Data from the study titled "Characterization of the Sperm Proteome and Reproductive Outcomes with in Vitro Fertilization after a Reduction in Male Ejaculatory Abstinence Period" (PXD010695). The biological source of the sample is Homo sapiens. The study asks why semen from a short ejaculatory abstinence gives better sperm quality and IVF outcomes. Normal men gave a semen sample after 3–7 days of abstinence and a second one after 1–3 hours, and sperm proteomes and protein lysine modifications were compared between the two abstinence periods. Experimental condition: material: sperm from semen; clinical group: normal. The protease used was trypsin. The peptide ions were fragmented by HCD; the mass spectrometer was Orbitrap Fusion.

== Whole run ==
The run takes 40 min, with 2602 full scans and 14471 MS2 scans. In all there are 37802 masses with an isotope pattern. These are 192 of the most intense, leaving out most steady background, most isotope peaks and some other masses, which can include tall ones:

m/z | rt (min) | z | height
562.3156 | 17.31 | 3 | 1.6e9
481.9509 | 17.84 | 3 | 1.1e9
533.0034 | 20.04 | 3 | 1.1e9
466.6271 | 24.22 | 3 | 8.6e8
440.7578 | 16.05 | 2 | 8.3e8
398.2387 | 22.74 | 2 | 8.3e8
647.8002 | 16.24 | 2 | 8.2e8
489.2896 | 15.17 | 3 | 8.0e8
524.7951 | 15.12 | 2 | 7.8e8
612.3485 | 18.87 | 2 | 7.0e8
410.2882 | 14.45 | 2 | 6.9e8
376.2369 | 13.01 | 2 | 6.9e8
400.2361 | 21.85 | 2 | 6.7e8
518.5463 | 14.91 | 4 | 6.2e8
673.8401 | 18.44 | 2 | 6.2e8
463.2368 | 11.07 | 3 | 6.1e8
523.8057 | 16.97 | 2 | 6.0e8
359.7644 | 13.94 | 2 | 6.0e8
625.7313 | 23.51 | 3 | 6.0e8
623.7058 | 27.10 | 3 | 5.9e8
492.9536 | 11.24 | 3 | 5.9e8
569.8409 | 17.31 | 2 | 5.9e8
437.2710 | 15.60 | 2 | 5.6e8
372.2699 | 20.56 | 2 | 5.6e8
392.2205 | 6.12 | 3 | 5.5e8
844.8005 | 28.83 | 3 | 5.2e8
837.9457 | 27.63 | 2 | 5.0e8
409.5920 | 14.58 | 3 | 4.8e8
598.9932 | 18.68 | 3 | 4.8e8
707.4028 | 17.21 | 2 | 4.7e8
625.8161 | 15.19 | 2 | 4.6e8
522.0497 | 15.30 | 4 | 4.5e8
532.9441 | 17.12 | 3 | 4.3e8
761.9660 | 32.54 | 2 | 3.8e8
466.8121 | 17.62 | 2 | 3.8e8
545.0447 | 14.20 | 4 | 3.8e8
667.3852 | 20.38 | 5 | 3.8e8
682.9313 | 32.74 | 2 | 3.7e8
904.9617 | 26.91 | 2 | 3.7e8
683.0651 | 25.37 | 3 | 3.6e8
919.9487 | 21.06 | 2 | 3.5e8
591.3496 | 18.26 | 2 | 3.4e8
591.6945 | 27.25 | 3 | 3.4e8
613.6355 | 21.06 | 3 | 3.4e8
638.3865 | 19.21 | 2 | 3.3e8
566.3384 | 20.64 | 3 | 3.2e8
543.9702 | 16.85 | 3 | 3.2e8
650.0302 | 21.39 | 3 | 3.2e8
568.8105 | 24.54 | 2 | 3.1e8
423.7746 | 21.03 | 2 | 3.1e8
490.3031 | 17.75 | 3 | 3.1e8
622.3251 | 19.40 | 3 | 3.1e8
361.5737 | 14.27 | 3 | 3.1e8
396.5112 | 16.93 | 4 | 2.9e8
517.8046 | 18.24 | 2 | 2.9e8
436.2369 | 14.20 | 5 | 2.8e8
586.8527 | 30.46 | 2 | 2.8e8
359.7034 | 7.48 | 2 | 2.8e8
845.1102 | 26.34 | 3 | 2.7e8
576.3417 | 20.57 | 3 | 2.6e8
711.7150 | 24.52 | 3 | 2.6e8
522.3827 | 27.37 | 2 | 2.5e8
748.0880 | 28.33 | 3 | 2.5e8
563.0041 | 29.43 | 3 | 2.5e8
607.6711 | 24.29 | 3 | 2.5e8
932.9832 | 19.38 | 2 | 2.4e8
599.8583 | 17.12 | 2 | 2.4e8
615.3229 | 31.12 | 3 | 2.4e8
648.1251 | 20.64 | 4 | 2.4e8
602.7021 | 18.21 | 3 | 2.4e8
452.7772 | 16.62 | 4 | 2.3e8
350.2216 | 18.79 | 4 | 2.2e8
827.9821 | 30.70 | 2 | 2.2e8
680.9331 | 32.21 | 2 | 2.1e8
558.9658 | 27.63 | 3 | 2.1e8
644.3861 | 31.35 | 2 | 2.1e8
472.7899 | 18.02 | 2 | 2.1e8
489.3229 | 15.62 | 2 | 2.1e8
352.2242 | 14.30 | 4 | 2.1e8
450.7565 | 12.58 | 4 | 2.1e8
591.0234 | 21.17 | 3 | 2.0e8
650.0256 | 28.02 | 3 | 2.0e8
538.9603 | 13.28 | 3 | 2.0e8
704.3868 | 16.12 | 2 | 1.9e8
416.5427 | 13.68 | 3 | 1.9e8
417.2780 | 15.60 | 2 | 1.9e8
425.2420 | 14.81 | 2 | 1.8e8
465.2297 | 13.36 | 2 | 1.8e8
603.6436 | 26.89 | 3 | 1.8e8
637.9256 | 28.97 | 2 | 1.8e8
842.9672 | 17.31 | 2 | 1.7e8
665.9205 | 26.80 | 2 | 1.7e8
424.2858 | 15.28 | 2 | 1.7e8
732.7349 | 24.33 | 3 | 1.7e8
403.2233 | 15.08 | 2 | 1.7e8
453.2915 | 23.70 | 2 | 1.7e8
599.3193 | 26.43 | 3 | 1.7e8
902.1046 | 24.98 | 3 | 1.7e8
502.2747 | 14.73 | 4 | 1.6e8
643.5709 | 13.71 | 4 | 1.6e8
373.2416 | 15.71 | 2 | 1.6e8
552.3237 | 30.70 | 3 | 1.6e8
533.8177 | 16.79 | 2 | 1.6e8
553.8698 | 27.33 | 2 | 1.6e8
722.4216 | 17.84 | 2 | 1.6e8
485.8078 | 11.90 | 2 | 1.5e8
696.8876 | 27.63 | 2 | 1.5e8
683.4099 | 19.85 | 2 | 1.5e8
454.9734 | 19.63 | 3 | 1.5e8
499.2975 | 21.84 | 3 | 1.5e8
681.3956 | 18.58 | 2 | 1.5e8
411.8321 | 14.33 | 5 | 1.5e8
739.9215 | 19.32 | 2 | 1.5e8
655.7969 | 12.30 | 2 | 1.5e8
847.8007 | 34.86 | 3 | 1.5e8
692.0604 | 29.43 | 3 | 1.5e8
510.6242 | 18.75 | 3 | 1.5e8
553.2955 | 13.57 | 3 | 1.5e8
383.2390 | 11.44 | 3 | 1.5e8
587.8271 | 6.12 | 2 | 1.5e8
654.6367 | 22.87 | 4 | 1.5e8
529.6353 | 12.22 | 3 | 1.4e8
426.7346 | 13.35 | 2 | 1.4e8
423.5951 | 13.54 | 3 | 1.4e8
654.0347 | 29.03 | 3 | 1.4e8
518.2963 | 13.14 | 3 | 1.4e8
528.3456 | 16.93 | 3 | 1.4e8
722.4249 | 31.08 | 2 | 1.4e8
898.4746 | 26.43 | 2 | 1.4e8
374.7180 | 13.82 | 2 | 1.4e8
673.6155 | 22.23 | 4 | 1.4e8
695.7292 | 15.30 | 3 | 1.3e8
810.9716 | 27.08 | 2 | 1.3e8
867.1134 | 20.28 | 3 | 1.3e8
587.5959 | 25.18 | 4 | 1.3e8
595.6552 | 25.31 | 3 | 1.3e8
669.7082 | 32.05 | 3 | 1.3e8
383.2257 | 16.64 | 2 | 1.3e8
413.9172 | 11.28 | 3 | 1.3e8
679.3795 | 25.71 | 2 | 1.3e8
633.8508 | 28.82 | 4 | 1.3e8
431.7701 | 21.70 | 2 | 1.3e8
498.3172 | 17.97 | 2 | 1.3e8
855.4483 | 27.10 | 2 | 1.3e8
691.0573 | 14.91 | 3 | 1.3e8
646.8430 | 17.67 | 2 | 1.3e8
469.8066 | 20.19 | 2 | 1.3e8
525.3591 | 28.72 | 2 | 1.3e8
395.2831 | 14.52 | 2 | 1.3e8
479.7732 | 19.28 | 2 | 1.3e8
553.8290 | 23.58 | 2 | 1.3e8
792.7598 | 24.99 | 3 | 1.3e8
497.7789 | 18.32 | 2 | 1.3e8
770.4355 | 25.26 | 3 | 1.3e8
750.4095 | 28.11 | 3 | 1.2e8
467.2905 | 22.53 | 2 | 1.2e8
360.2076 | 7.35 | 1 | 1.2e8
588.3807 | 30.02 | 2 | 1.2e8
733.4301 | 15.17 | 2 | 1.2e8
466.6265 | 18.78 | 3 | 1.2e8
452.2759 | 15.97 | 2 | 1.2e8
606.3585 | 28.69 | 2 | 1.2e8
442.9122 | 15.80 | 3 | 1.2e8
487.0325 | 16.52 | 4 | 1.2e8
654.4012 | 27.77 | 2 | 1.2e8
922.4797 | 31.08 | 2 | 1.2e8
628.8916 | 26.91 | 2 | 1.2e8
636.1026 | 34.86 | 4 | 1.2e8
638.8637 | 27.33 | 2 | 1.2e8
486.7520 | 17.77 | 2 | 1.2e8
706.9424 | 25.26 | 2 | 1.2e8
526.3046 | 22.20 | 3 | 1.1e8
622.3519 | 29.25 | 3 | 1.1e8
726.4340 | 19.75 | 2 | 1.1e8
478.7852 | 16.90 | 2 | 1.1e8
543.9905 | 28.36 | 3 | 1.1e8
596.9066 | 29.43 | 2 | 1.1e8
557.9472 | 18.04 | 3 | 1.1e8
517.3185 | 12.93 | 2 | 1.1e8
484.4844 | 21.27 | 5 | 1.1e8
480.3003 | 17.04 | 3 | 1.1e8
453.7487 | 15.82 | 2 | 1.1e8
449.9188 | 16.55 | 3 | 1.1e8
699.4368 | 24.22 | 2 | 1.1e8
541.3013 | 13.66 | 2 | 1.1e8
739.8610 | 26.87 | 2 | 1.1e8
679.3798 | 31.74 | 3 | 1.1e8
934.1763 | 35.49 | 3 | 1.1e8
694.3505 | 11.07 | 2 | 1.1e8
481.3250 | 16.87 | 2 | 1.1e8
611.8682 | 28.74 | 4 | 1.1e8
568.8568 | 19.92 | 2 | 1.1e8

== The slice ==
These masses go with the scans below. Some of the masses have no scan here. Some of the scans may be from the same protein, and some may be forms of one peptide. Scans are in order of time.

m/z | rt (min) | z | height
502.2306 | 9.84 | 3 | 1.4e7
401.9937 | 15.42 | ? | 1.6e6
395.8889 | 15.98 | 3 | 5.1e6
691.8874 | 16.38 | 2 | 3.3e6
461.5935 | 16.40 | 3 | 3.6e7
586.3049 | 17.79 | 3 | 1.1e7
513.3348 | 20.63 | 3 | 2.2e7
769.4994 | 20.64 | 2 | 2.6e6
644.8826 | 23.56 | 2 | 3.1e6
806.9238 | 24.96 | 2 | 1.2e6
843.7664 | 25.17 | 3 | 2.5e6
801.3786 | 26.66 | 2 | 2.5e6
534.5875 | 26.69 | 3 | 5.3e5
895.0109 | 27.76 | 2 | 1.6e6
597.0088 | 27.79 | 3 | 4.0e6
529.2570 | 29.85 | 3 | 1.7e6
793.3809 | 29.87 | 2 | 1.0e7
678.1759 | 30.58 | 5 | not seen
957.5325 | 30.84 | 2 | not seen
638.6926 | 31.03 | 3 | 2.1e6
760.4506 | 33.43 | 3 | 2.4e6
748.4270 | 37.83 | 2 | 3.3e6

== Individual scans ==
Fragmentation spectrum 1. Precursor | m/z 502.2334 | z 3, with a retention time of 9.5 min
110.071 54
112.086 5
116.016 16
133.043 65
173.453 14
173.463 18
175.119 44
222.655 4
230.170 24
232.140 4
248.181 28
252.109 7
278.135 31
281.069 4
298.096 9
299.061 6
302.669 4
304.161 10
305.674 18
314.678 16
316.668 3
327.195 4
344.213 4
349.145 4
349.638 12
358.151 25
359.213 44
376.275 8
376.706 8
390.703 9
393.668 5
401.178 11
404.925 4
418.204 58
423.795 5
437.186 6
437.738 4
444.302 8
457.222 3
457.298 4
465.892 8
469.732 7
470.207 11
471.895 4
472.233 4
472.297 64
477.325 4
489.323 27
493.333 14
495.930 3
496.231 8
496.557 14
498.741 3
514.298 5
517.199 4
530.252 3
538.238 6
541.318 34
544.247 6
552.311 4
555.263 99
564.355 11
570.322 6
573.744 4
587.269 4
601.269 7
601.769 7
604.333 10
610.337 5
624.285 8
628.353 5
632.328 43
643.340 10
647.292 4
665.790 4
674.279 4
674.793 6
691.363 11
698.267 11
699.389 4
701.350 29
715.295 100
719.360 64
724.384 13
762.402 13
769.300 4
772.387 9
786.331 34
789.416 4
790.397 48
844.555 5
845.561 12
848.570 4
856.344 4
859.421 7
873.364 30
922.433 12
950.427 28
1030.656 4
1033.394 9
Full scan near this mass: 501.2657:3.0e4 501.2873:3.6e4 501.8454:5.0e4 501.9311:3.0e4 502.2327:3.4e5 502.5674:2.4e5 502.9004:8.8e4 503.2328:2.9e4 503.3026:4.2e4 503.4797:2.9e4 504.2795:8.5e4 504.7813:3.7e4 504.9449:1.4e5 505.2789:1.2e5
Ion assignments: 175.119 is y1, 304.161 is y2, 418.204 is y3, 555.263 is y4, 278.135 is y4(2+), 715.295 is y5, 358.151 is y5(2+), 786.331 is y6, 393.668 is y6(2+), 873.364 is y7, 437.186 is y7(2+), 1033.394 is y8, 517.199 is y8(2+), 573.744 is y9(2+), 359.213 is b1, 472.297 is b2, 632.328 is b3, 719.360 is b4, 790.397 is b5, 950.427 is b6, 544.247 is b7(2+), 601.269 is b8(2+), 665.790 is b9(2+), 401.178 is y3-NH3, 538.238 is y4-NH3, 698.267 is y5-NH3, 349.145 is y5-H2O(2+), 349.638 is y5-NH3(2+), 769.300 is y6-NH3, 856.344 is y7-NH3, 701.350 is b4-H2O, 772.387 is b5-H2O, 444.302 is a2, 604.333 is a3, 691.363 is a4, 762.402 is a5, 922.433 is a6, 496.231 is p-H2O(3+), 496.557 is p-NH3(3+), 252.109 is int(HN), 298.096 is int(C(cam)H), 110.071 is Imm-H, 112.086 is Imm-R-NH3, 133.043 is Imm-C(cam), 230.170 is cleaved tag, 601.769 is b8(2+) iso1
Peptide call: (tmt)-ELC(cam)SAC(cam)HNER - confident
Protein: Sulfhydryl oxidase 1 (QSOX1, O00391)

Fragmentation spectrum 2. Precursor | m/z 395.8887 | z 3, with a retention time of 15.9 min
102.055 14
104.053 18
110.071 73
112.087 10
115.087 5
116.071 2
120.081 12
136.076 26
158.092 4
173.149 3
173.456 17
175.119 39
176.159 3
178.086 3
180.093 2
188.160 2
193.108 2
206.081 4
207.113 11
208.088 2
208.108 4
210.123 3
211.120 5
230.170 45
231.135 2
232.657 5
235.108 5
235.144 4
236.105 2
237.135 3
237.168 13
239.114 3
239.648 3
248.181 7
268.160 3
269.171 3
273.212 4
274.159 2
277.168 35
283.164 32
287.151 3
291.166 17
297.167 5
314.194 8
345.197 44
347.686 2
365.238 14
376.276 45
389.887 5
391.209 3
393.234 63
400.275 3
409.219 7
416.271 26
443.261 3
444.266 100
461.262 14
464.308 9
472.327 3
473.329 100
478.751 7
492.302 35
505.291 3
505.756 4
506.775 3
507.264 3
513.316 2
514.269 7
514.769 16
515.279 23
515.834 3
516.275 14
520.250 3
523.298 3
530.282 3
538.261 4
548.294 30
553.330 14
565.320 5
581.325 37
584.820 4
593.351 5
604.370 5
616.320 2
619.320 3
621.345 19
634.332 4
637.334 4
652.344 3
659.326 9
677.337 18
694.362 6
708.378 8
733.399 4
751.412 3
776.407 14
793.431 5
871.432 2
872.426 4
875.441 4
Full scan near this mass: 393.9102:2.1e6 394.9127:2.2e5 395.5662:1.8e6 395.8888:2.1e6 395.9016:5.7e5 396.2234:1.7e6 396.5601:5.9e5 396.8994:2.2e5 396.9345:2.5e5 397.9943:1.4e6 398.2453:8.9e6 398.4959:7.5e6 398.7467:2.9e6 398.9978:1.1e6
Ion assignments: 175.119 is y1, 239.648 is y3(2+), 565.320 is y4, 283.164 is y4(2+), 694.362 is y5, 347.686 is y5(2+), 793.431 is y6, 393.234 is b1, 492.302 is b2, 621.345 is b3, 708.378 is b4, 158.092 is y1-NH3, 314.194 is y2-NH3, 461.262 is y3-NH3, 231.135 is y3-NH3(2+), 548.294 is y4-NH3, 274.159 is y4-H2O(2+), 677.337 is y5-NH3, 776.407 is y6-NH3, 365.238 is a1, 464.308 is a2, 593.351 is a3, 389.887 is p-H2O(3+), 391.209 is int(SFR), 520.250 is int(ESFR), 102.055 is Imm-E, 112.087 is Imm-R-NH3, 120.081 is Imm-F, 136.076 is Imm-Y, 230.170 is cleaved tag
Peptide call: (tmt)-YVESFRR - confident
Protein: Histamine N-methyltransferase (HNMT, P50135)

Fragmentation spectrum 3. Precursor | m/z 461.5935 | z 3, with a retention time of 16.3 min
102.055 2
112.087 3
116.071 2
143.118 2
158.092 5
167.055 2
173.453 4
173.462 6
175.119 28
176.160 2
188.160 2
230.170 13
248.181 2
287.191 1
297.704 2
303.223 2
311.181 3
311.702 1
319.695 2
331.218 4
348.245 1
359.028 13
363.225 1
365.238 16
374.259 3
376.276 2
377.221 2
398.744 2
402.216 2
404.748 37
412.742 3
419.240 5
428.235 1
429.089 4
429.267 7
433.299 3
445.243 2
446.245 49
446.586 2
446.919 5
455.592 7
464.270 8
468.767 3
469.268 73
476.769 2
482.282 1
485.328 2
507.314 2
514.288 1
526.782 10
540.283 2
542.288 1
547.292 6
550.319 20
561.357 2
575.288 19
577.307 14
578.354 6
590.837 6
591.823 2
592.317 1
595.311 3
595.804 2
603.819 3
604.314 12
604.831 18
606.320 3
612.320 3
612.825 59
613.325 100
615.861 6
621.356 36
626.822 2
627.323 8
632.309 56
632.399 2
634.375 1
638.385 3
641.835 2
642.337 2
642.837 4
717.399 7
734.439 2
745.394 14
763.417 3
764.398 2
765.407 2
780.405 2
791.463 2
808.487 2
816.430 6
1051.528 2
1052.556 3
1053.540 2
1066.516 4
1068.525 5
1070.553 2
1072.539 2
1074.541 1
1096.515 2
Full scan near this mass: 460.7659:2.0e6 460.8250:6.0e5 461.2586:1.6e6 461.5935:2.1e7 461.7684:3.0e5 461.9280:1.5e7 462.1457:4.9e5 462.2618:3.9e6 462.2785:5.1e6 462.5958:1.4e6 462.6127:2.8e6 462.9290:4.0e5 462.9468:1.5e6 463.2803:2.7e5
Ion assignments: 175.119 is y1, 808.487 is y4, 404.748 is y4(2+), 469.268 is y5(2+), 446.245 is b2, 575.288 is b3, 604.831 is b6(2+), 158.092 is y1-NH3, 791.463 is y4-NH3, 428.235 is b2-H2O, 547.292 is a3, 455.592 is p-H2O(3+), 634.375 is int(FQ(deam)K(tmt)), 763.417 is int(EFQ(deam)K(tmt)), 102.055 is Imm-E, 112.087 is Imm-R-NH3, 230.170 is cleaved tag
Peptide call: (tmt)-SEEFQ(deam)K(tmt)R - probable
Protein: Prostatic acid phosphatase (ACP3, P15309)

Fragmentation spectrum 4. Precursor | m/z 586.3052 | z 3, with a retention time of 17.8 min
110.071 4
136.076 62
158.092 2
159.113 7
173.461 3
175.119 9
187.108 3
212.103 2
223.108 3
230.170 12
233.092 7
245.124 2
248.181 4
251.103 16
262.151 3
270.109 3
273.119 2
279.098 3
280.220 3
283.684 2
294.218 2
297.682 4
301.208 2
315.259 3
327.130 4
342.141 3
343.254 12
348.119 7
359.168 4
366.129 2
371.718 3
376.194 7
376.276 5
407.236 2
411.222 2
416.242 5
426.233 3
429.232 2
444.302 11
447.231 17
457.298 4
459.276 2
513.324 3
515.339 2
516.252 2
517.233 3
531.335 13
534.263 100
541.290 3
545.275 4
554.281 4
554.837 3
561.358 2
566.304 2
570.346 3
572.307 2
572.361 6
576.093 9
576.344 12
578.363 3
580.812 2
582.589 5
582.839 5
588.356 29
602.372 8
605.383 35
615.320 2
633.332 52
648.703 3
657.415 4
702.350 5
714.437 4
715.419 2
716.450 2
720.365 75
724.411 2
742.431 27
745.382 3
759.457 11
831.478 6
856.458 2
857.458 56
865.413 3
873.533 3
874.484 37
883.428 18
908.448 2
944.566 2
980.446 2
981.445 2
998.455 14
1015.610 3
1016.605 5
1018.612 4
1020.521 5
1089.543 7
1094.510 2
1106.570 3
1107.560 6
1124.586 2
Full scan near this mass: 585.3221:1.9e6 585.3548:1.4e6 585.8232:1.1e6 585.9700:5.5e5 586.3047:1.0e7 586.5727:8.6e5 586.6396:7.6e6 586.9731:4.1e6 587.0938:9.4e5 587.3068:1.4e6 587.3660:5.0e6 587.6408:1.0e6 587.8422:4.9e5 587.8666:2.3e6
Ion assignments: no ion series assigned
Peptide call: unidentified

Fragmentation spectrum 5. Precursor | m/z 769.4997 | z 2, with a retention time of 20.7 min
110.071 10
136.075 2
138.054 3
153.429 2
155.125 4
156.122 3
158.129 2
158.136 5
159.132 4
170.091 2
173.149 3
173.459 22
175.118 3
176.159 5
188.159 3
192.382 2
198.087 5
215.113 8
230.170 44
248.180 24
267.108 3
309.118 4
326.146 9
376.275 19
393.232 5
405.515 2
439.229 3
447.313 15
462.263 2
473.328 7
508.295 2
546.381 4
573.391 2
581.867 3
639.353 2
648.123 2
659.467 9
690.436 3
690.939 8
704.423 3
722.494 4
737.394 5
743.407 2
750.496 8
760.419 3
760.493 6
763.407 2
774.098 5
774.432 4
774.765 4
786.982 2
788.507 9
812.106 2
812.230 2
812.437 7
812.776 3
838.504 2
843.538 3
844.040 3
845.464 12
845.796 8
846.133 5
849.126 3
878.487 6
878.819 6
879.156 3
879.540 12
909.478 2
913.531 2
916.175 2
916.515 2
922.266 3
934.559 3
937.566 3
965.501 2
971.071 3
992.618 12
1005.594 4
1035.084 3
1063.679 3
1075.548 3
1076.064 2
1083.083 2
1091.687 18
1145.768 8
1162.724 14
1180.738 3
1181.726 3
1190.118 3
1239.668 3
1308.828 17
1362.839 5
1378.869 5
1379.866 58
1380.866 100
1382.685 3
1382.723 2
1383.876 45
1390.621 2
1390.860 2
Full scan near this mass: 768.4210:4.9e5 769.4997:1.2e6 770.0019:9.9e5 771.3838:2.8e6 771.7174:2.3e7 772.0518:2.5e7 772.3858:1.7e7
Ion assignments: 376.275 is y1, 447.313 is y2, 546.381 is y3, 659.467 is y4, 788.507 is y5, 1145.768 is y6, 573.391 is y6(2+), 393.232 is b1, 750.496 is b2, 879.540 is b3, 992.618 is b4, 1091.687 is b5, 1162.724 is b6, 581.867 is b6(2+), 722.494 is a2, 760.493 is p-H2O(2+), 136.075 is Imm-Y, 230.170 is cleaved tag
Peptide call: (tmt)-YK(tmt)ELVAK(tmt) - confident
Protein: Histamine N-methyltransferase (HNMT, P50135)

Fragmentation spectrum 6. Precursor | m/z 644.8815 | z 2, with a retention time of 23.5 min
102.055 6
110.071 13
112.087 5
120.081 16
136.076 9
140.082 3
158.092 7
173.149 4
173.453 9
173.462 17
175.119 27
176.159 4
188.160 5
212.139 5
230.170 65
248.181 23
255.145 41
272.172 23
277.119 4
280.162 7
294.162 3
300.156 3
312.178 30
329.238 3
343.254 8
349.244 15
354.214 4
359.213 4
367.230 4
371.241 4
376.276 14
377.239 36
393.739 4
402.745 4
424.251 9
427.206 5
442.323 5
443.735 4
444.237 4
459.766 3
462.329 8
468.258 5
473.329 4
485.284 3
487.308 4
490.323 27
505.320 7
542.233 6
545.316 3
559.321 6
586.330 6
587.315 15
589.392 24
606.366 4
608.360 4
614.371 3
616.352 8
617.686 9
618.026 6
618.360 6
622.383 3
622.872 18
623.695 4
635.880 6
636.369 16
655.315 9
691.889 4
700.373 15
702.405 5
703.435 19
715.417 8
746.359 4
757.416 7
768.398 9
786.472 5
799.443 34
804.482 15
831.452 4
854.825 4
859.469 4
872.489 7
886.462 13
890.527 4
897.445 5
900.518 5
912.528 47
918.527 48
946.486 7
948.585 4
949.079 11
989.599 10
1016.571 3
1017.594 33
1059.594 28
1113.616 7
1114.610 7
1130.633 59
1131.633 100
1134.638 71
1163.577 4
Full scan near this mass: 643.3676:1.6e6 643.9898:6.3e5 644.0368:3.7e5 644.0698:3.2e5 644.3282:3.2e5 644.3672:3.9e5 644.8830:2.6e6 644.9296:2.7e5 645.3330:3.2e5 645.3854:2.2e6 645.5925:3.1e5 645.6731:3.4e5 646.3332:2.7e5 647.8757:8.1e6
Ion assignments: 175.119 is y1, 272.172 is y2, 371.241 is y3, 485.284 is y4, 586.330 is y5, 700.373 is y6, 799.443 is y7, 912.528 is y8, 377.239 is b1, 490.323 is b2, 589.392 is b3, 703.435 is b4, 804.482 is b5, 918.527 is b6, 1017.594 is b7, 158.092 is y1-NH3, 255.145 is y2-NH3, 354.214 is y3-NH3, 468.258 is y4-NH3, 786.472 is b5-H2O, 900.518 is b6-H2O, 349.244 is a1, 462.329 is a2, 890.527 is a6, 989.599 is a7, 635.880 is p-H2O(2+), 636.369 is p-NH3(2+), 112.087 is Imm-R-NH3, 120.081 is Imm-F, 230.170 is cleaved tag
Peptide call: (tmt)-FIVNTNVPR - confident
Protein: Macrophage migration inhibitory factor (MIF, P14174)

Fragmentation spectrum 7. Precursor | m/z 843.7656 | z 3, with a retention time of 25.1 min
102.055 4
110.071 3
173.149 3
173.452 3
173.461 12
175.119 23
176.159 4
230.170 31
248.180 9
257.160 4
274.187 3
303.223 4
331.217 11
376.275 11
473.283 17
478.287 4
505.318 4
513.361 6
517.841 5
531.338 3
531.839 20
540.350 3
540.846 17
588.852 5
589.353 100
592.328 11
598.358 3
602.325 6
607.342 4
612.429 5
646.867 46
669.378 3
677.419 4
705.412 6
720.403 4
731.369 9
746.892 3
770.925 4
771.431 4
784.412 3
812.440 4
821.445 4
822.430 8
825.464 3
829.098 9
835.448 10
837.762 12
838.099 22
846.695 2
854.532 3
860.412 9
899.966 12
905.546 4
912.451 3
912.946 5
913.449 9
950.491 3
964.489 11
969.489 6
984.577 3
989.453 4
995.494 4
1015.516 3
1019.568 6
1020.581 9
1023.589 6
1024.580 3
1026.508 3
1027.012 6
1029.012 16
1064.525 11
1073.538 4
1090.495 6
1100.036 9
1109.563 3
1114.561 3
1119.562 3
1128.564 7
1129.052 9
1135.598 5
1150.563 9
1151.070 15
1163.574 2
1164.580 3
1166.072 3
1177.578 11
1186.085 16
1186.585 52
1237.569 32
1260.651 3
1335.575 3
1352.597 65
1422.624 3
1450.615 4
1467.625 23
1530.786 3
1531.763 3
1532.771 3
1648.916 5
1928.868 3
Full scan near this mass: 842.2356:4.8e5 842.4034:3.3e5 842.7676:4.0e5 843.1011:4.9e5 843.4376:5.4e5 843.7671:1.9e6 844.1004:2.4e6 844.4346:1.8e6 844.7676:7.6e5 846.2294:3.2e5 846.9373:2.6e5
Ion assignments: 175.119 is y1, 274.187 is y2, 473.283 is y4, 602.325 is y5, 731.369 is y6, 860.412 is y7, 989.453 is y8, 1090.495 is y9, 1237.569 is y10, 1352.597 is y11, 1467.625 is y12, 912.946 is y13(2+), 969.489 is y14(2+), 1026.508 is y15(2+), 1100.036 is y16(2+), 331.217 is b1, 478.287 is b2, 592.328 is b3, 705.412 is b4, 531.839 is b5(2+), 589.353 is b6(2+), 646.867 is b7(2+), 720.403 is b8(2+), 770.925 is b9(2+), 835.448 is b10(2+), 899.966 is b11(2+), 964.489 is b12(2+), 1029.012 is b13(2+), 1064.525 is b14(2+), 1128.564 is b15(2+), 257.160 is y2-NH3, 1335.575 is y11-NH3, 1119.562 is b15-H2O(2+), 303.223 is a1, 677.419 is a4, 837.762 is p-H2O(3+), 838.099 is p-NH3(3+), 102.055 is Imm-E, 230.170 is cleaved tag, 771.431 is b9(2+) iso1, 913.449 is y13(2+) iso1, 1027.012 is y15(2+) iso1
Peptide call: (tmt)-TFNIK(tmt)N(deam)DFTEEEEAQVR - confident
Protein: S-phase kinase-associated protein 1 (SKP1, P63208)

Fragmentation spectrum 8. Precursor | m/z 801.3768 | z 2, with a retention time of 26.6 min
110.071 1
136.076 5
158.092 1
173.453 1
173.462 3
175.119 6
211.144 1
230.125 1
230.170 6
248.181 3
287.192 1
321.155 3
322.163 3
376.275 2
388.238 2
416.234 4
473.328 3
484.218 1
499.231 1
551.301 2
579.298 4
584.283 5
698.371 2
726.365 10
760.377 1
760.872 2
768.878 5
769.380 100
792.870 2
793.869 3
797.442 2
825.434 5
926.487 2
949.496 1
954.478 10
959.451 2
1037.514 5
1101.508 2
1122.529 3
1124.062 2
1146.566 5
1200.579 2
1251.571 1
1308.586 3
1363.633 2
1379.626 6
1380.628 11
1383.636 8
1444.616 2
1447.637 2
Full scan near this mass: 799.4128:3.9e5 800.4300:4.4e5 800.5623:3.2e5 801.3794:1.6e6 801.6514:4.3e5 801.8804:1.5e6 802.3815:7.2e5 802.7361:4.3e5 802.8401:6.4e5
Ion assignments: 175.119 is y1, 287.192 is b1, 416.234 is b2, 579.298 is b3, 726.365 is b4, 825.434 is b5, 954.478 is b6, 1101.508 is b7, 158.092 is y1-NH3, 321.155 is y2-NH3, 484.218 is y3-NH3, 584.283 is y4-CH4SO, 1122.529 is y8-CH4SO, 1251.571 is y9-CH4SO, 1037.514 is b7-CH4SO, 1200.579 is b8-CH4SO, 1363.633 is b9-CH4SO, 388.238 is a2, 551.301 is a3, 698.371 is a4, 797.442 is a5, 926.487 is a6, 769.380 is p-CH4SO(2+), 792.870 is p-NH3(2+), 136.076 is Imm-Y, 230.170 is cleaved tag
Peptide call: (tmt)-GEYFVEM(ox)YYR - confident
Protein: Prostatic acid phosphatase (ACP3, P15309)

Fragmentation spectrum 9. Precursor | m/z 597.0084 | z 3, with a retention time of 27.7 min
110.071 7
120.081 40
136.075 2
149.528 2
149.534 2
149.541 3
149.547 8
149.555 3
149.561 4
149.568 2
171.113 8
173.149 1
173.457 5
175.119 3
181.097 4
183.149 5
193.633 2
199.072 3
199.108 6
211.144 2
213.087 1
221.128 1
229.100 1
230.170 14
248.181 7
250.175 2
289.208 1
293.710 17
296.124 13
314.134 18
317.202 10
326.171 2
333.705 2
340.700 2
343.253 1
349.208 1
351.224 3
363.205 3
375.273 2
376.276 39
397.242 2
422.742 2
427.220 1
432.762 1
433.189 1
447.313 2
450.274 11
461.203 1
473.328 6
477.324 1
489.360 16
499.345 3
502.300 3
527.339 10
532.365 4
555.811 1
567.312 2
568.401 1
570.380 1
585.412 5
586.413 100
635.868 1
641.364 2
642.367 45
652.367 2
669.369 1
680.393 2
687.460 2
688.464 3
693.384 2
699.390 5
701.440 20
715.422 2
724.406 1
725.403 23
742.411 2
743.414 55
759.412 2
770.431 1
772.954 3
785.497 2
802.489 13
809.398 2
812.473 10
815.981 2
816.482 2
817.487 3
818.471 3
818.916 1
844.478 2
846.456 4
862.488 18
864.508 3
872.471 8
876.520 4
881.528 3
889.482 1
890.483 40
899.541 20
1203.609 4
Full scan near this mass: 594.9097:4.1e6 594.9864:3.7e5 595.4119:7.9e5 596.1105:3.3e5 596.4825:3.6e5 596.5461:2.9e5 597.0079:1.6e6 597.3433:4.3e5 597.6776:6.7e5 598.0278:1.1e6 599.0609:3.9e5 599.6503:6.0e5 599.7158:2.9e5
Ion assignments: 376.276 is y1, 489.360 is y2, 586.413 is y3, 293.710 is y3(2+), 701.440 is y4, 351.224 is y4(2+), 802.489 is y5, 899.541 is y6, 450.274 is y6(2+), 317.202 is b1, 527.339 is b3, 642.367 is b4, 743.414 is b5, 890.483 is b6, 1203.609 is b9, 568.401 is y3-H2O, 881.528 is y6-H2O, 725.403 is b5-H2O, 872.471 is b6-H2O, 289.208 is a1, 499.345 is a3, 715.422 is a5, 862.488 is a6, 171.113 is int(PT-CO), 181.097 is int(PT-H2O), 183.149 is int(PI-CO), 199.108 is int(PT), 211.144 is int(PI), 213.087 is int(DP), 296.124 is int(PTD-H2O), 314.134 is int(PTD), 326.171 is int(PID), 427.220 is int(PIDT), 461.203 is int(DTFP), 120.081 is Imm-F, 230.170 is cleaved tag
Peptide call: (tmt)-SPIDTFPTDPIK(tmt) - confident
Protein: Prostatic acid phosphatase (ACP3, P15309)

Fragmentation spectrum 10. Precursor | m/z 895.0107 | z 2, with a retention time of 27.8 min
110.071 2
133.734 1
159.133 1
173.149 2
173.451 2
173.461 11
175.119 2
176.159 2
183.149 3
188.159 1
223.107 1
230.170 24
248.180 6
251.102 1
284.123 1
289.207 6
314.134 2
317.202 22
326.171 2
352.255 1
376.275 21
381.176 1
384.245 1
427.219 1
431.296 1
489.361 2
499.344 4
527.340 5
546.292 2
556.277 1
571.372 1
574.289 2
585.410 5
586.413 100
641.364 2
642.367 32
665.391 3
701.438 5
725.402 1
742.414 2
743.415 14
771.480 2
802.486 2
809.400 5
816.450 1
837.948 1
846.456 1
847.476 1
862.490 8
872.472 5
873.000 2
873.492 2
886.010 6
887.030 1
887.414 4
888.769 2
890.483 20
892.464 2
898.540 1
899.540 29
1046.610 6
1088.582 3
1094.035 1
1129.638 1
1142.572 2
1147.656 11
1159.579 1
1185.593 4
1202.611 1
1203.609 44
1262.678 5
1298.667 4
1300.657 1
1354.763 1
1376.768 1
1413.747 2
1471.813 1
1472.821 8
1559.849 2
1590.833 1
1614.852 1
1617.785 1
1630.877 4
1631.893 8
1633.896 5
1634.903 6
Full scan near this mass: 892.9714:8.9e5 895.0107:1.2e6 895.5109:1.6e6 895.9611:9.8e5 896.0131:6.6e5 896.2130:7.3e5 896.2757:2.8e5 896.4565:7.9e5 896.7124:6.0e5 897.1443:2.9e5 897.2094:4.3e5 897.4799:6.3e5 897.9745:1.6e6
Same neutral mass as scan 9, in a different charge state and at about the same time. The peaks in common include that scan's b6, b9, y1, y2, y3, y4, y5 and y6.
Ion assignments: 376.275 is y1, 489.361 is y2, 586.413 is y3, 701.438 is y4, 802.486 is y5, 899.540 is y6, 1046.610 is y7, 1147.656 is y8, 1262.678 is y9, 1472.821 is y11, 317.202 is b1, 527.340 is b3, 642.367 is b4, 743.415 is b5, 890.483 is b6, 1088.582 is b8, 1203.609 is b9, 1300.657 is b10, 1413.747 is b11, 1129.638 is y8-H2O, 725.402 is b5-H2O, 872.472 is b6-H2O, 1185.593 is b9-H2O, 289.207 is a1, 499.344 is a3, 862.490 is a6, 886.010 is p-H2O(2+), 314.134 is int(PTD), 326.171 is int(PID), 427.219 is int(PIDT), 574.289 is int(PIDTF), 230.170 is cleaved tag
Peptide call: (tmt)-SPIDTFPTDPIK(tmt) - confident
Protein: Prostatic acid phosphatase (ACP3, P15309)

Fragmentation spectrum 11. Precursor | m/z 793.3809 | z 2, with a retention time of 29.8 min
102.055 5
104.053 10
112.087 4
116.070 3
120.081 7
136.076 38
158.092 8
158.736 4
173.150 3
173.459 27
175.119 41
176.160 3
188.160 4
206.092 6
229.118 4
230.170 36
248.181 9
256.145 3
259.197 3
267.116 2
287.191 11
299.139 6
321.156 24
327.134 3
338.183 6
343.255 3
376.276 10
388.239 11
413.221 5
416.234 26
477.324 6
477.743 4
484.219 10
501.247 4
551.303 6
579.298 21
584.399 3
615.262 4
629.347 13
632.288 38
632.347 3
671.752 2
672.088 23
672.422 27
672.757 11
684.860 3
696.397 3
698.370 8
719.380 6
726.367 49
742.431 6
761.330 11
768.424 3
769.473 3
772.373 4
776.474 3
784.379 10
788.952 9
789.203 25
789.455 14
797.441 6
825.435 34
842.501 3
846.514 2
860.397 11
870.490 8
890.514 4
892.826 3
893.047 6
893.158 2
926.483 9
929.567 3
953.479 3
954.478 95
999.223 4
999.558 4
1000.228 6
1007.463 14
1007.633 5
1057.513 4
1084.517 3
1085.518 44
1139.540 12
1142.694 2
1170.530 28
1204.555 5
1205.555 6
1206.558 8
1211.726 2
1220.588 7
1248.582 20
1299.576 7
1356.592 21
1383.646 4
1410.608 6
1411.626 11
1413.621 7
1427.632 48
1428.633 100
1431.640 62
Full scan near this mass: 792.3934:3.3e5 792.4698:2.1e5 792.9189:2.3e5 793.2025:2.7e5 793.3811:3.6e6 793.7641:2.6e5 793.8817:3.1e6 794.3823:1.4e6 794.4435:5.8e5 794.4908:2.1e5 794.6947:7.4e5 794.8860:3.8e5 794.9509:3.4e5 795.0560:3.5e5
Relative to scan 8, this peptide measures about 15.99 Da lighter. Recurring here: that scan's b1, b2, b3, b4, b5, b6 and y1. Moved by the same mass: scan 8's b7 to 1085.518.
Ion assignments: 175.119 is y1, 338.183 is y2, 501.247 is y3, 632.288 is y4, 761.330 is y5, 860.397 is y6, 1007.463 is y7, 1170.530 is y8, 1299.576 is y9, 287.191 is b1, 416.234 is b2, 579.298 is b3, 726.367 is b4, 825.435 is b5, 954.478 is b6, 1085.518 is b7, 1248.582 is b8, 158.092 is y1-NH3, 321.156 is y2-NH3, 484.219 is y3-NH3, 615.262 is y4-NH3, 259.197 is a1, 388.239 is a2, 551.303 is a3, 698.370 is a4, 797.441 is a5, 926.483 is a6, 1220.588 is a8, 784.379 is p-H2O(2+), 229.118 is int(VE), 299.139 is int(YY-CO), 327.134 is int(YY), 102.055 is Imm-E, 104.053 is Imm-M, 112.087 is Imm-R-NH3, 120.081 is Imm-F, 136.076 is Imm-Y, 230.170 is cleaved tag
Peptide call: (tmt)-GEYFVEMYYR - confident
Protein: Prostatic acid phosphatase (ACP3, P15309)

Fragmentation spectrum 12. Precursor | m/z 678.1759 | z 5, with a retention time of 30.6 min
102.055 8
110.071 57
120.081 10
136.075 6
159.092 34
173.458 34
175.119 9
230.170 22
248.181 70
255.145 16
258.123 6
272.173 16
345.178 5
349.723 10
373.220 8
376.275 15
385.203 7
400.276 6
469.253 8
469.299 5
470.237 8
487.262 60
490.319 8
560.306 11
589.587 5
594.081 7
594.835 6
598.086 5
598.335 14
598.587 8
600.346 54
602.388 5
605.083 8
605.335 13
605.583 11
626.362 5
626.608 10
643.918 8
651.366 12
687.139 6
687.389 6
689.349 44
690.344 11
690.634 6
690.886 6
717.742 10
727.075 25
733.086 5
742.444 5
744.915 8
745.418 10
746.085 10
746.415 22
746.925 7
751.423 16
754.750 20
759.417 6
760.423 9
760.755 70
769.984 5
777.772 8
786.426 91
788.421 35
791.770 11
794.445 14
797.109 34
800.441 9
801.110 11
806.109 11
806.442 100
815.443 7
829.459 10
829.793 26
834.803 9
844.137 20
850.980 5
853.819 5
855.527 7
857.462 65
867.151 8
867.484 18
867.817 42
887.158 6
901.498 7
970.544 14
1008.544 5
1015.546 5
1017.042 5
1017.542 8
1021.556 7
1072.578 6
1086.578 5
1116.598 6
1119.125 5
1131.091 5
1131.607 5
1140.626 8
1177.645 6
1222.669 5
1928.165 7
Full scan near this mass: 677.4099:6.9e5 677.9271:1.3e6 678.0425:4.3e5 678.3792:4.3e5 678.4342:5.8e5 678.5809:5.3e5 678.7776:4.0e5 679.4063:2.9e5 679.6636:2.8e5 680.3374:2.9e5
Ion assignments: no ion series assigned
Peptide call: no peptide assigned

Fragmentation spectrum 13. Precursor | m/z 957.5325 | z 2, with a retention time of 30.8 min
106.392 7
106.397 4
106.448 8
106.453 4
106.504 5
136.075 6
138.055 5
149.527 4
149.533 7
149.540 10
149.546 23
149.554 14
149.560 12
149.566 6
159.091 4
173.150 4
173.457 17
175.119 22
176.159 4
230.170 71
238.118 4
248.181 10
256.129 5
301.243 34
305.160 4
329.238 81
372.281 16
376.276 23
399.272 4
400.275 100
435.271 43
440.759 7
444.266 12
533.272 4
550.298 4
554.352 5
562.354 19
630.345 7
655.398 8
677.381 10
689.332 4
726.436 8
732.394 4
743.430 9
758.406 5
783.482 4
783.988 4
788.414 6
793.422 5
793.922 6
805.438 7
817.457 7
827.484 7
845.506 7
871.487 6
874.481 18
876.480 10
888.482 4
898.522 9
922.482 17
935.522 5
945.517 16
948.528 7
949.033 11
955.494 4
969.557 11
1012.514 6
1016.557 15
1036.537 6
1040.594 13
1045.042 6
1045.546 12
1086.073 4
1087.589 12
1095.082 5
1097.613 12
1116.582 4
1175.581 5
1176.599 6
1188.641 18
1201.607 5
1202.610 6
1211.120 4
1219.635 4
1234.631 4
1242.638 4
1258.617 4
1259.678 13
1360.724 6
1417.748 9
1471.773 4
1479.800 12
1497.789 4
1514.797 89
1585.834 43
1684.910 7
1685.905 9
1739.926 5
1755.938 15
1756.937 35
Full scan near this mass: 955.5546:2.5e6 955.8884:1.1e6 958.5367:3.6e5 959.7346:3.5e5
Ion assignments: 175.119 is y1, 435.271 is y3, 550.298 is y4, 817.457 is y7, 874.481 is y8, 945.517 is y9, 1016.557 is y10, 1087.589 is y11, 1188.641 is y12, 1259.678 is y13, 630.345 is y13(2+), 1360.724 is y14, 1417.748 is y15, 1514.797 is y16, 1585.834 is y17, 793.422 is y17(2+), 329.238 is b1, 400.275 is b2, 554.352 is b4, 655.398 is b5, 726.436 is b6, 827.484 is b7, 898.522 is b8, 969.557 is b9, 1040.594 is b10, 1097.613 is b11, 1479.800 is b15, 305.160 is y2-NH3, 533.272 is y4-NH3, 1242.638 is y13-NH3, 301.243 is a1, 372.281 is a2, 948.528 is p-H2O(2+), 949.033 is p-NH3(2+), 238.118 is int(PGT-H2O), 256.129 is int(PGT), 230.170 is cleaved tag, 793.922 is y17(2+) iso1
Peptide call: (tmt)-VAPGTATAAAGPVADLFR - confident
Protein: RalBP1-associated Eps domain-containing protein 2 (REPS2, Q8NFH8)

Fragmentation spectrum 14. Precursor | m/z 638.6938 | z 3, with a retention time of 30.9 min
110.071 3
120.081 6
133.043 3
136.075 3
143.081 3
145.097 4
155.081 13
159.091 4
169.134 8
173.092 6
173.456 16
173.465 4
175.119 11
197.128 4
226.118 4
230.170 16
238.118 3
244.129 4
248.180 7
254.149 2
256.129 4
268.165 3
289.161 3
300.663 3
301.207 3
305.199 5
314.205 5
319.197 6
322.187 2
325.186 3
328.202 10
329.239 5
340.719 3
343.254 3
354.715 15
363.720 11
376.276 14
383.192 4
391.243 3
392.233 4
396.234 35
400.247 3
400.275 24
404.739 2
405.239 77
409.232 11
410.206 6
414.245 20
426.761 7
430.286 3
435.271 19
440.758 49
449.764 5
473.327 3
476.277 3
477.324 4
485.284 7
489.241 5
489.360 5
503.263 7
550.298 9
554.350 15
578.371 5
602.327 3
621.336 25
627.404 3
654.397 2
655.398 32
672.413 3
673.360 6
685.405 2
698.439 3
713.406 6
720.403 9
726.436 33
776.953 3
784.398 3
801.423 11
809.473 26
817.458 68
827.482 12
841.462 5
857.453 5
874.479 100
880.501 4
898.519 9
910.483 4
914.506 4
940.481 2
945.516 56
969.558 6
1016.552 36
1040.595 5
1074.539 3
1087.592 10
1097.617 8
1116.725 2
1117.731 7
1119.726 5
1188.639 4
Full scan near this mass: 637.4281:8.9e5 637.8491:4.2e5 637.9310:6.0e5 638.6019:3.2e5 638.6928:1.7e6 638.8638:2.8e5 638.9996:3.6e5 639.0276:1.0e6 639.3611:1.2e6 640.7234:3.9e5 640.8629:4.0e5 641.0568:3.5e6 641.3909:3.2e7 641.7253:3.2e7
Same neutral mass as scan 13, at another charge and at about the same time. Shared peaks include that scan's y3, y4, y7, y8, y9, y10, y11 and y12.
Ion assignments: 175.119 is y1, 322.187 is y2, 435.271 is y3, 550.298 is y4, 621.336 is y5, 720.403 is y6, 817.458 is y7, 409.232 is y7(2+), 874.479 is y8, 945.516 is y9, 1016.552 is y10, 1087.592 is y11, 1188.639 is y12, 329.239 is b1, 400.275 is b2, 554.350 is b4, 655.398 is b5, 726.436 is b6, 827.482 is b7, 898.519 is b8, 969.558 is b9, 1040.595 is b10, 1097.617 is b11, 857.453 is y8-NH3, 809.473 is b7-H2O, 627.404 is a5, 698.439 is a6, 143.081 is int(AA), 145.097 is int(TA-CO), 155.081 is int(PG), 169.134 is int(PV-CO), 173.092 is int(TA), 197.128 is int(PV), 226.118 is int(APG), 238.118 is int(PGT-H2O), 244.129 is int(ATA), 254.149 is int(GPV), 256.129 is int(PGT), 268.165 is int(PVA), 325.186 is int(AGPV), 383.192 is int(PVAD), 120.081 is Imm-F, 230.170 is cleaved tag
Peptide call: (tmt)-VAPGTATAAAGPVADLFR - confident
Protein: RalBP1-associated Eps domain-containing protein 2 (REPS2, Q8NFH8)

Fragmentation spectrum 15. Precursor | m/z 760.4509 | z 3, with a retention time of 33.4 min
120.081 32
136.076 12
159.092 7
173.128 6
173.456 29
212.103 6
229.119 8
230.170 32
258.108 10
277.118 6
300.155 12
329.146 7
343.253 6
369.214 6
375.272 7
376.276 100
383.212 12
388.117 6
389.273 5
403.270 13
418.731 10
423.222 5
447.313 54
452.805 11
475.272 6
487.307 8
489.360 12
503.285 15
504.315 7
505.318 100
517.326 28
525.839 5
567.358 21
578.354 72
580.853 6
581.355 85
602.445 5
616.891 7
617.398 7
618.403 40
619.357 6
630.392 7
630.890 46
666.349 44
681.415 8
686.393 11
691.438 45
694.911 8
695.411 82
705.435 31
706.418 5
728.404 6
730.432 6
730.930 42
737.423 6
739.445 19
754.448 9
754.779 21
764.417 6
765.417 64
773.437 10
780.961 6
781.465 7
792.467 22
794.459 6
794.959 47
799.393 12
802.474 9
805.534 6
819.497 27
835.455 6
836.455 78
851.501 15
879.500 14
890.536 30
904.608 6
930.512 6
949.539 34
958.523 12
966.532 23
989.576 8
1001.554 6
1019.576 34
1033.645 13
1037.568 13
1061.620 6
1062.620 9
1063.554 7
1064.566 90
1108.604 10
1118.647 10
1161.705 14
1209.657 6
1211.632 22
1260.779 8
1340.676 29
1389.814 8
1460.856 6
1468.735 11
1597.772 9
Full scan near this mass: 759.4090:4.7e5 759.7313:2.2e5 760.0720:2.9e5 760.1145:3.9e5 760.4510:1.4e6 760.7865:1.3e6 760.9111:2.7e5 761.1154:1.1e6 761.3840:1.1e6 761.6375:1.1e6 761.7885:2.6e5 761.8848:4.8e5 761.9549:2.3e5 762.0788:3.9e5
Ion assignments: 376.276 is y1, 447.313 is y2, 578.354 is y3, 691.438 is y4, 819.497 is y5, 890.536 is y6, 1019.576 is y7, 1118.647 is y8, 805.534 is b3, 403.270 is b3(2+), 904.608 is b4, 452.805 is b4(2+), 1033.645 is b5, 517.326 is b5(2+), 1161.705 is b6, 581.355 is b6(2+), 1260.779 is b7, 630.890 is b7(2+), 1389.814 is b8, 695.411 is b8(2+), 1460.856 is b9, 730.930 is b9(2+), 794.959 is b10(2+), 851.501 is b11(2+), 802.474 is y5-NH3, 754.448 is p-H2O(3+), 754.779 is p-NH3(3+), 229.119 is int(VE), 258.108 is int(EQ), 300.155 is int(VEA), 329.146 is int(EAQ), 120.081 is Imm-F, 230.170 is cleaved tag
Peptide call: (tmt)-K(tmt)AFVEQVEAQLMAK(tmt) - confident
Protein: Protein FAM47A (FAM47A, Q5JRC9)

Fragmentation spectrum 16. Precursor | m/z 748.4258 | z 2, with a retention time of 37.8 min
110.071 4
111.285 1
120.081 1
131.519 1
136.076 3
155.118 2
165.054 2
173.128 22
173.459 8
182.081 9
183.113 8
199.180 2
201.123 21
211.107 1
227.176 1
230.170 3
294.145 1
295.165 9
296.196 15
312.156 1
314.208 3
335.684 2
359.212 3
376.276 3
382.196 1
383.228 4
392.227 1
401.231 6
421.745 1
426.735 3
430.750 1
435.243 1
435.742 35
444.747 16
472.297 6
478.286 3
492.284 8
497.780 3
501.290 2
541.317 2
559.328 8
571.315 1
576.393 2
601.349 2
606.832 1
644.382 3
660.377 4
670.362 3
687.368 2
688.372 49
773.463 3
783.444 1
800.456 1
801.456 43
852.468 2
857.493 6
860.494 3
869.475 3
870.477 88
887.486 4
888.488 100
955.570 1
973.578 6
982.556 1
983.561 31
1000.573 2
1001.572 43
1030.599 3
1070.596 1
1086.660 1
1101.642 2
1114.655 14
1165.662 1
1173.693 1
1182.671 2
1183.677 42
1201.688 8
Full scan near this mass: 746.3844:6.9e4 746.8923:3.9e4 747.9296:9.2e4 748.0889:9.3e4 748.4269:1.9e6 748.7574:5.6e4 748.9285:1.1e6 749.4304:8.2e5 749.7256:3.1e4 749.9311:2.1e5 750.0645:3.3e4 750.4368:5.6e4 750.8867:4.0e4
Ion assignments: 182.081 is y1, 295.165 is y2, 382.196 is y3, 359.212 is b1, 472.297 is b2, 559.328 is b3, 688.372 is b4, 801.456 is b5, 888.488 is b6, 1001.572 is b7, 1114.655 is b8, 1201.688 is b9, 541.317 is b3-H2O, 670.362 is b4-H2O, 783.444 is b5-H2O, 870.477 is b6-H2O, 983.561 is b7-H2O, 1183.677 is b9-H2O, 660.377 is a4, 773.463 is a5, 860.494 is a6, 973.578 is a7, 1086.660 is a8, 1173.693 is a9, 173.128 is int(LS-CO), 183.113 is int(LS-H2O), 199.180 is int(LL-CO), 201.123 is int(LS), 227.176 is int(LL), 296.196 is int(LSL-H2O), 314.208 is int(LSL), 136.076 is Imm-Y, 230.170 is cleaved tag
Peptide call: (tmt)-ELSELSLLSLY - confident
Protein: Prostatic acid phosphatase (ACP3, P15309)

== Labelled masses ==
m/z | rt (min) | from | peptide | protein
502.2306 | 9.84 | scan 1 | (tmt)-ELC(cam)SAC(cam)HNER | QSOX1
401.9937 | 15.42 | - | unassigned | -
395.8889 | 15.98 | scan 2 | (tmt)-YVESFRR | HNMT
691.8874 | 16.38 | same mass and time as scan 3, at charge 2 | (tmt)-SEEFQ(deam)K(tmt)R | ACP3
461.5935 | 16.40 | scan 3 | (tmt)-SEEFQ(deam)K(tmt)R | ACP3
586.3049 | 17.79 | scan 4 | unassigned | -
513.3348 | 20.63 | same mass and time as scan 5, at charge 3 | (tmt)-YK(tmt)ELVAK(tmt) | HNMT
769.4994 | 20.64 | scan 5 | (tmt)-YK(tmt)ELVAK(tmt) | HNMT
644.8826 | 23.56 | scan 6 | (tmt)-FIVNTNVPR | MIF
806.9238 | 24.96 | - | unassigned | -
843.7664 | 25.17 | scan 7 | (tmt)-TFNIK(tmt)N(deam)DFTEEEEAQVR | SKP1
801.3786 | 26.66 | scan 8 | (tmt)-GEYFVEM(ox)YYR | ACP3
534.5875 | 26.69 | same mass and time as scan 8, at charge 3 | (tmt)-GEYFVEM(ox)YYR | ACP3
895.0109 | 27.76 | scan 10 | (tmt)-SPIDTFPTDPIK(tmt) | ACP3
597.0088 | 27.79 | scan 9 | (tmt)-SPIDTFPTDPIK(tmt) | ACP3
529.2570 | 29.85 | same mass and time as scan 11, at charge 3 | (tmt)-GEYFVEMYYR | ACP3
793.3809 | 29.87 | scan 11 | (tmt)-GEYFVEMYYR | ACP3
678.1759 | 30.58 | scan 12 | unassigned | -
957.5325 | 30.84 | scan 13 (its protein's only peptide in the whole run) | (tmt)-VAPGTATAAAGPVADLFR | REPS2 (rests on one peptide)
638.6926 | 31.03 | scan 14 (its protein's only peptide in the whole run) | (tmt)-VAPGTATAAAGPVADLFR | REPS2 (rests on one peptide)
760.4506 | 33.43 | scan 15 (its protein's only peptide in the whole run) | (tmt)-K(tmt)AFVEQVEAQLMAK(tmt) | FAM47A (rests on one peptide)
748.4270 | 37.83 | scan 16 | (tmt)-ELSELSLLSLY | ACP3

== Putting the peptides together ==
- Scans 2 and 5: 2 peptides of Histamine N-methyltransferase (HNMT, P50135). These scans cover residues 15-21 and 98-104 of its 292 residues.
- Scans 3, 8, 9, 10, 11 and 16: 4 peptides of Prostatic acid phosphatase (ACP3, P15309). These scans cover residues 48-59, 174-180, 237-247 and 323-332 of its 386 residues.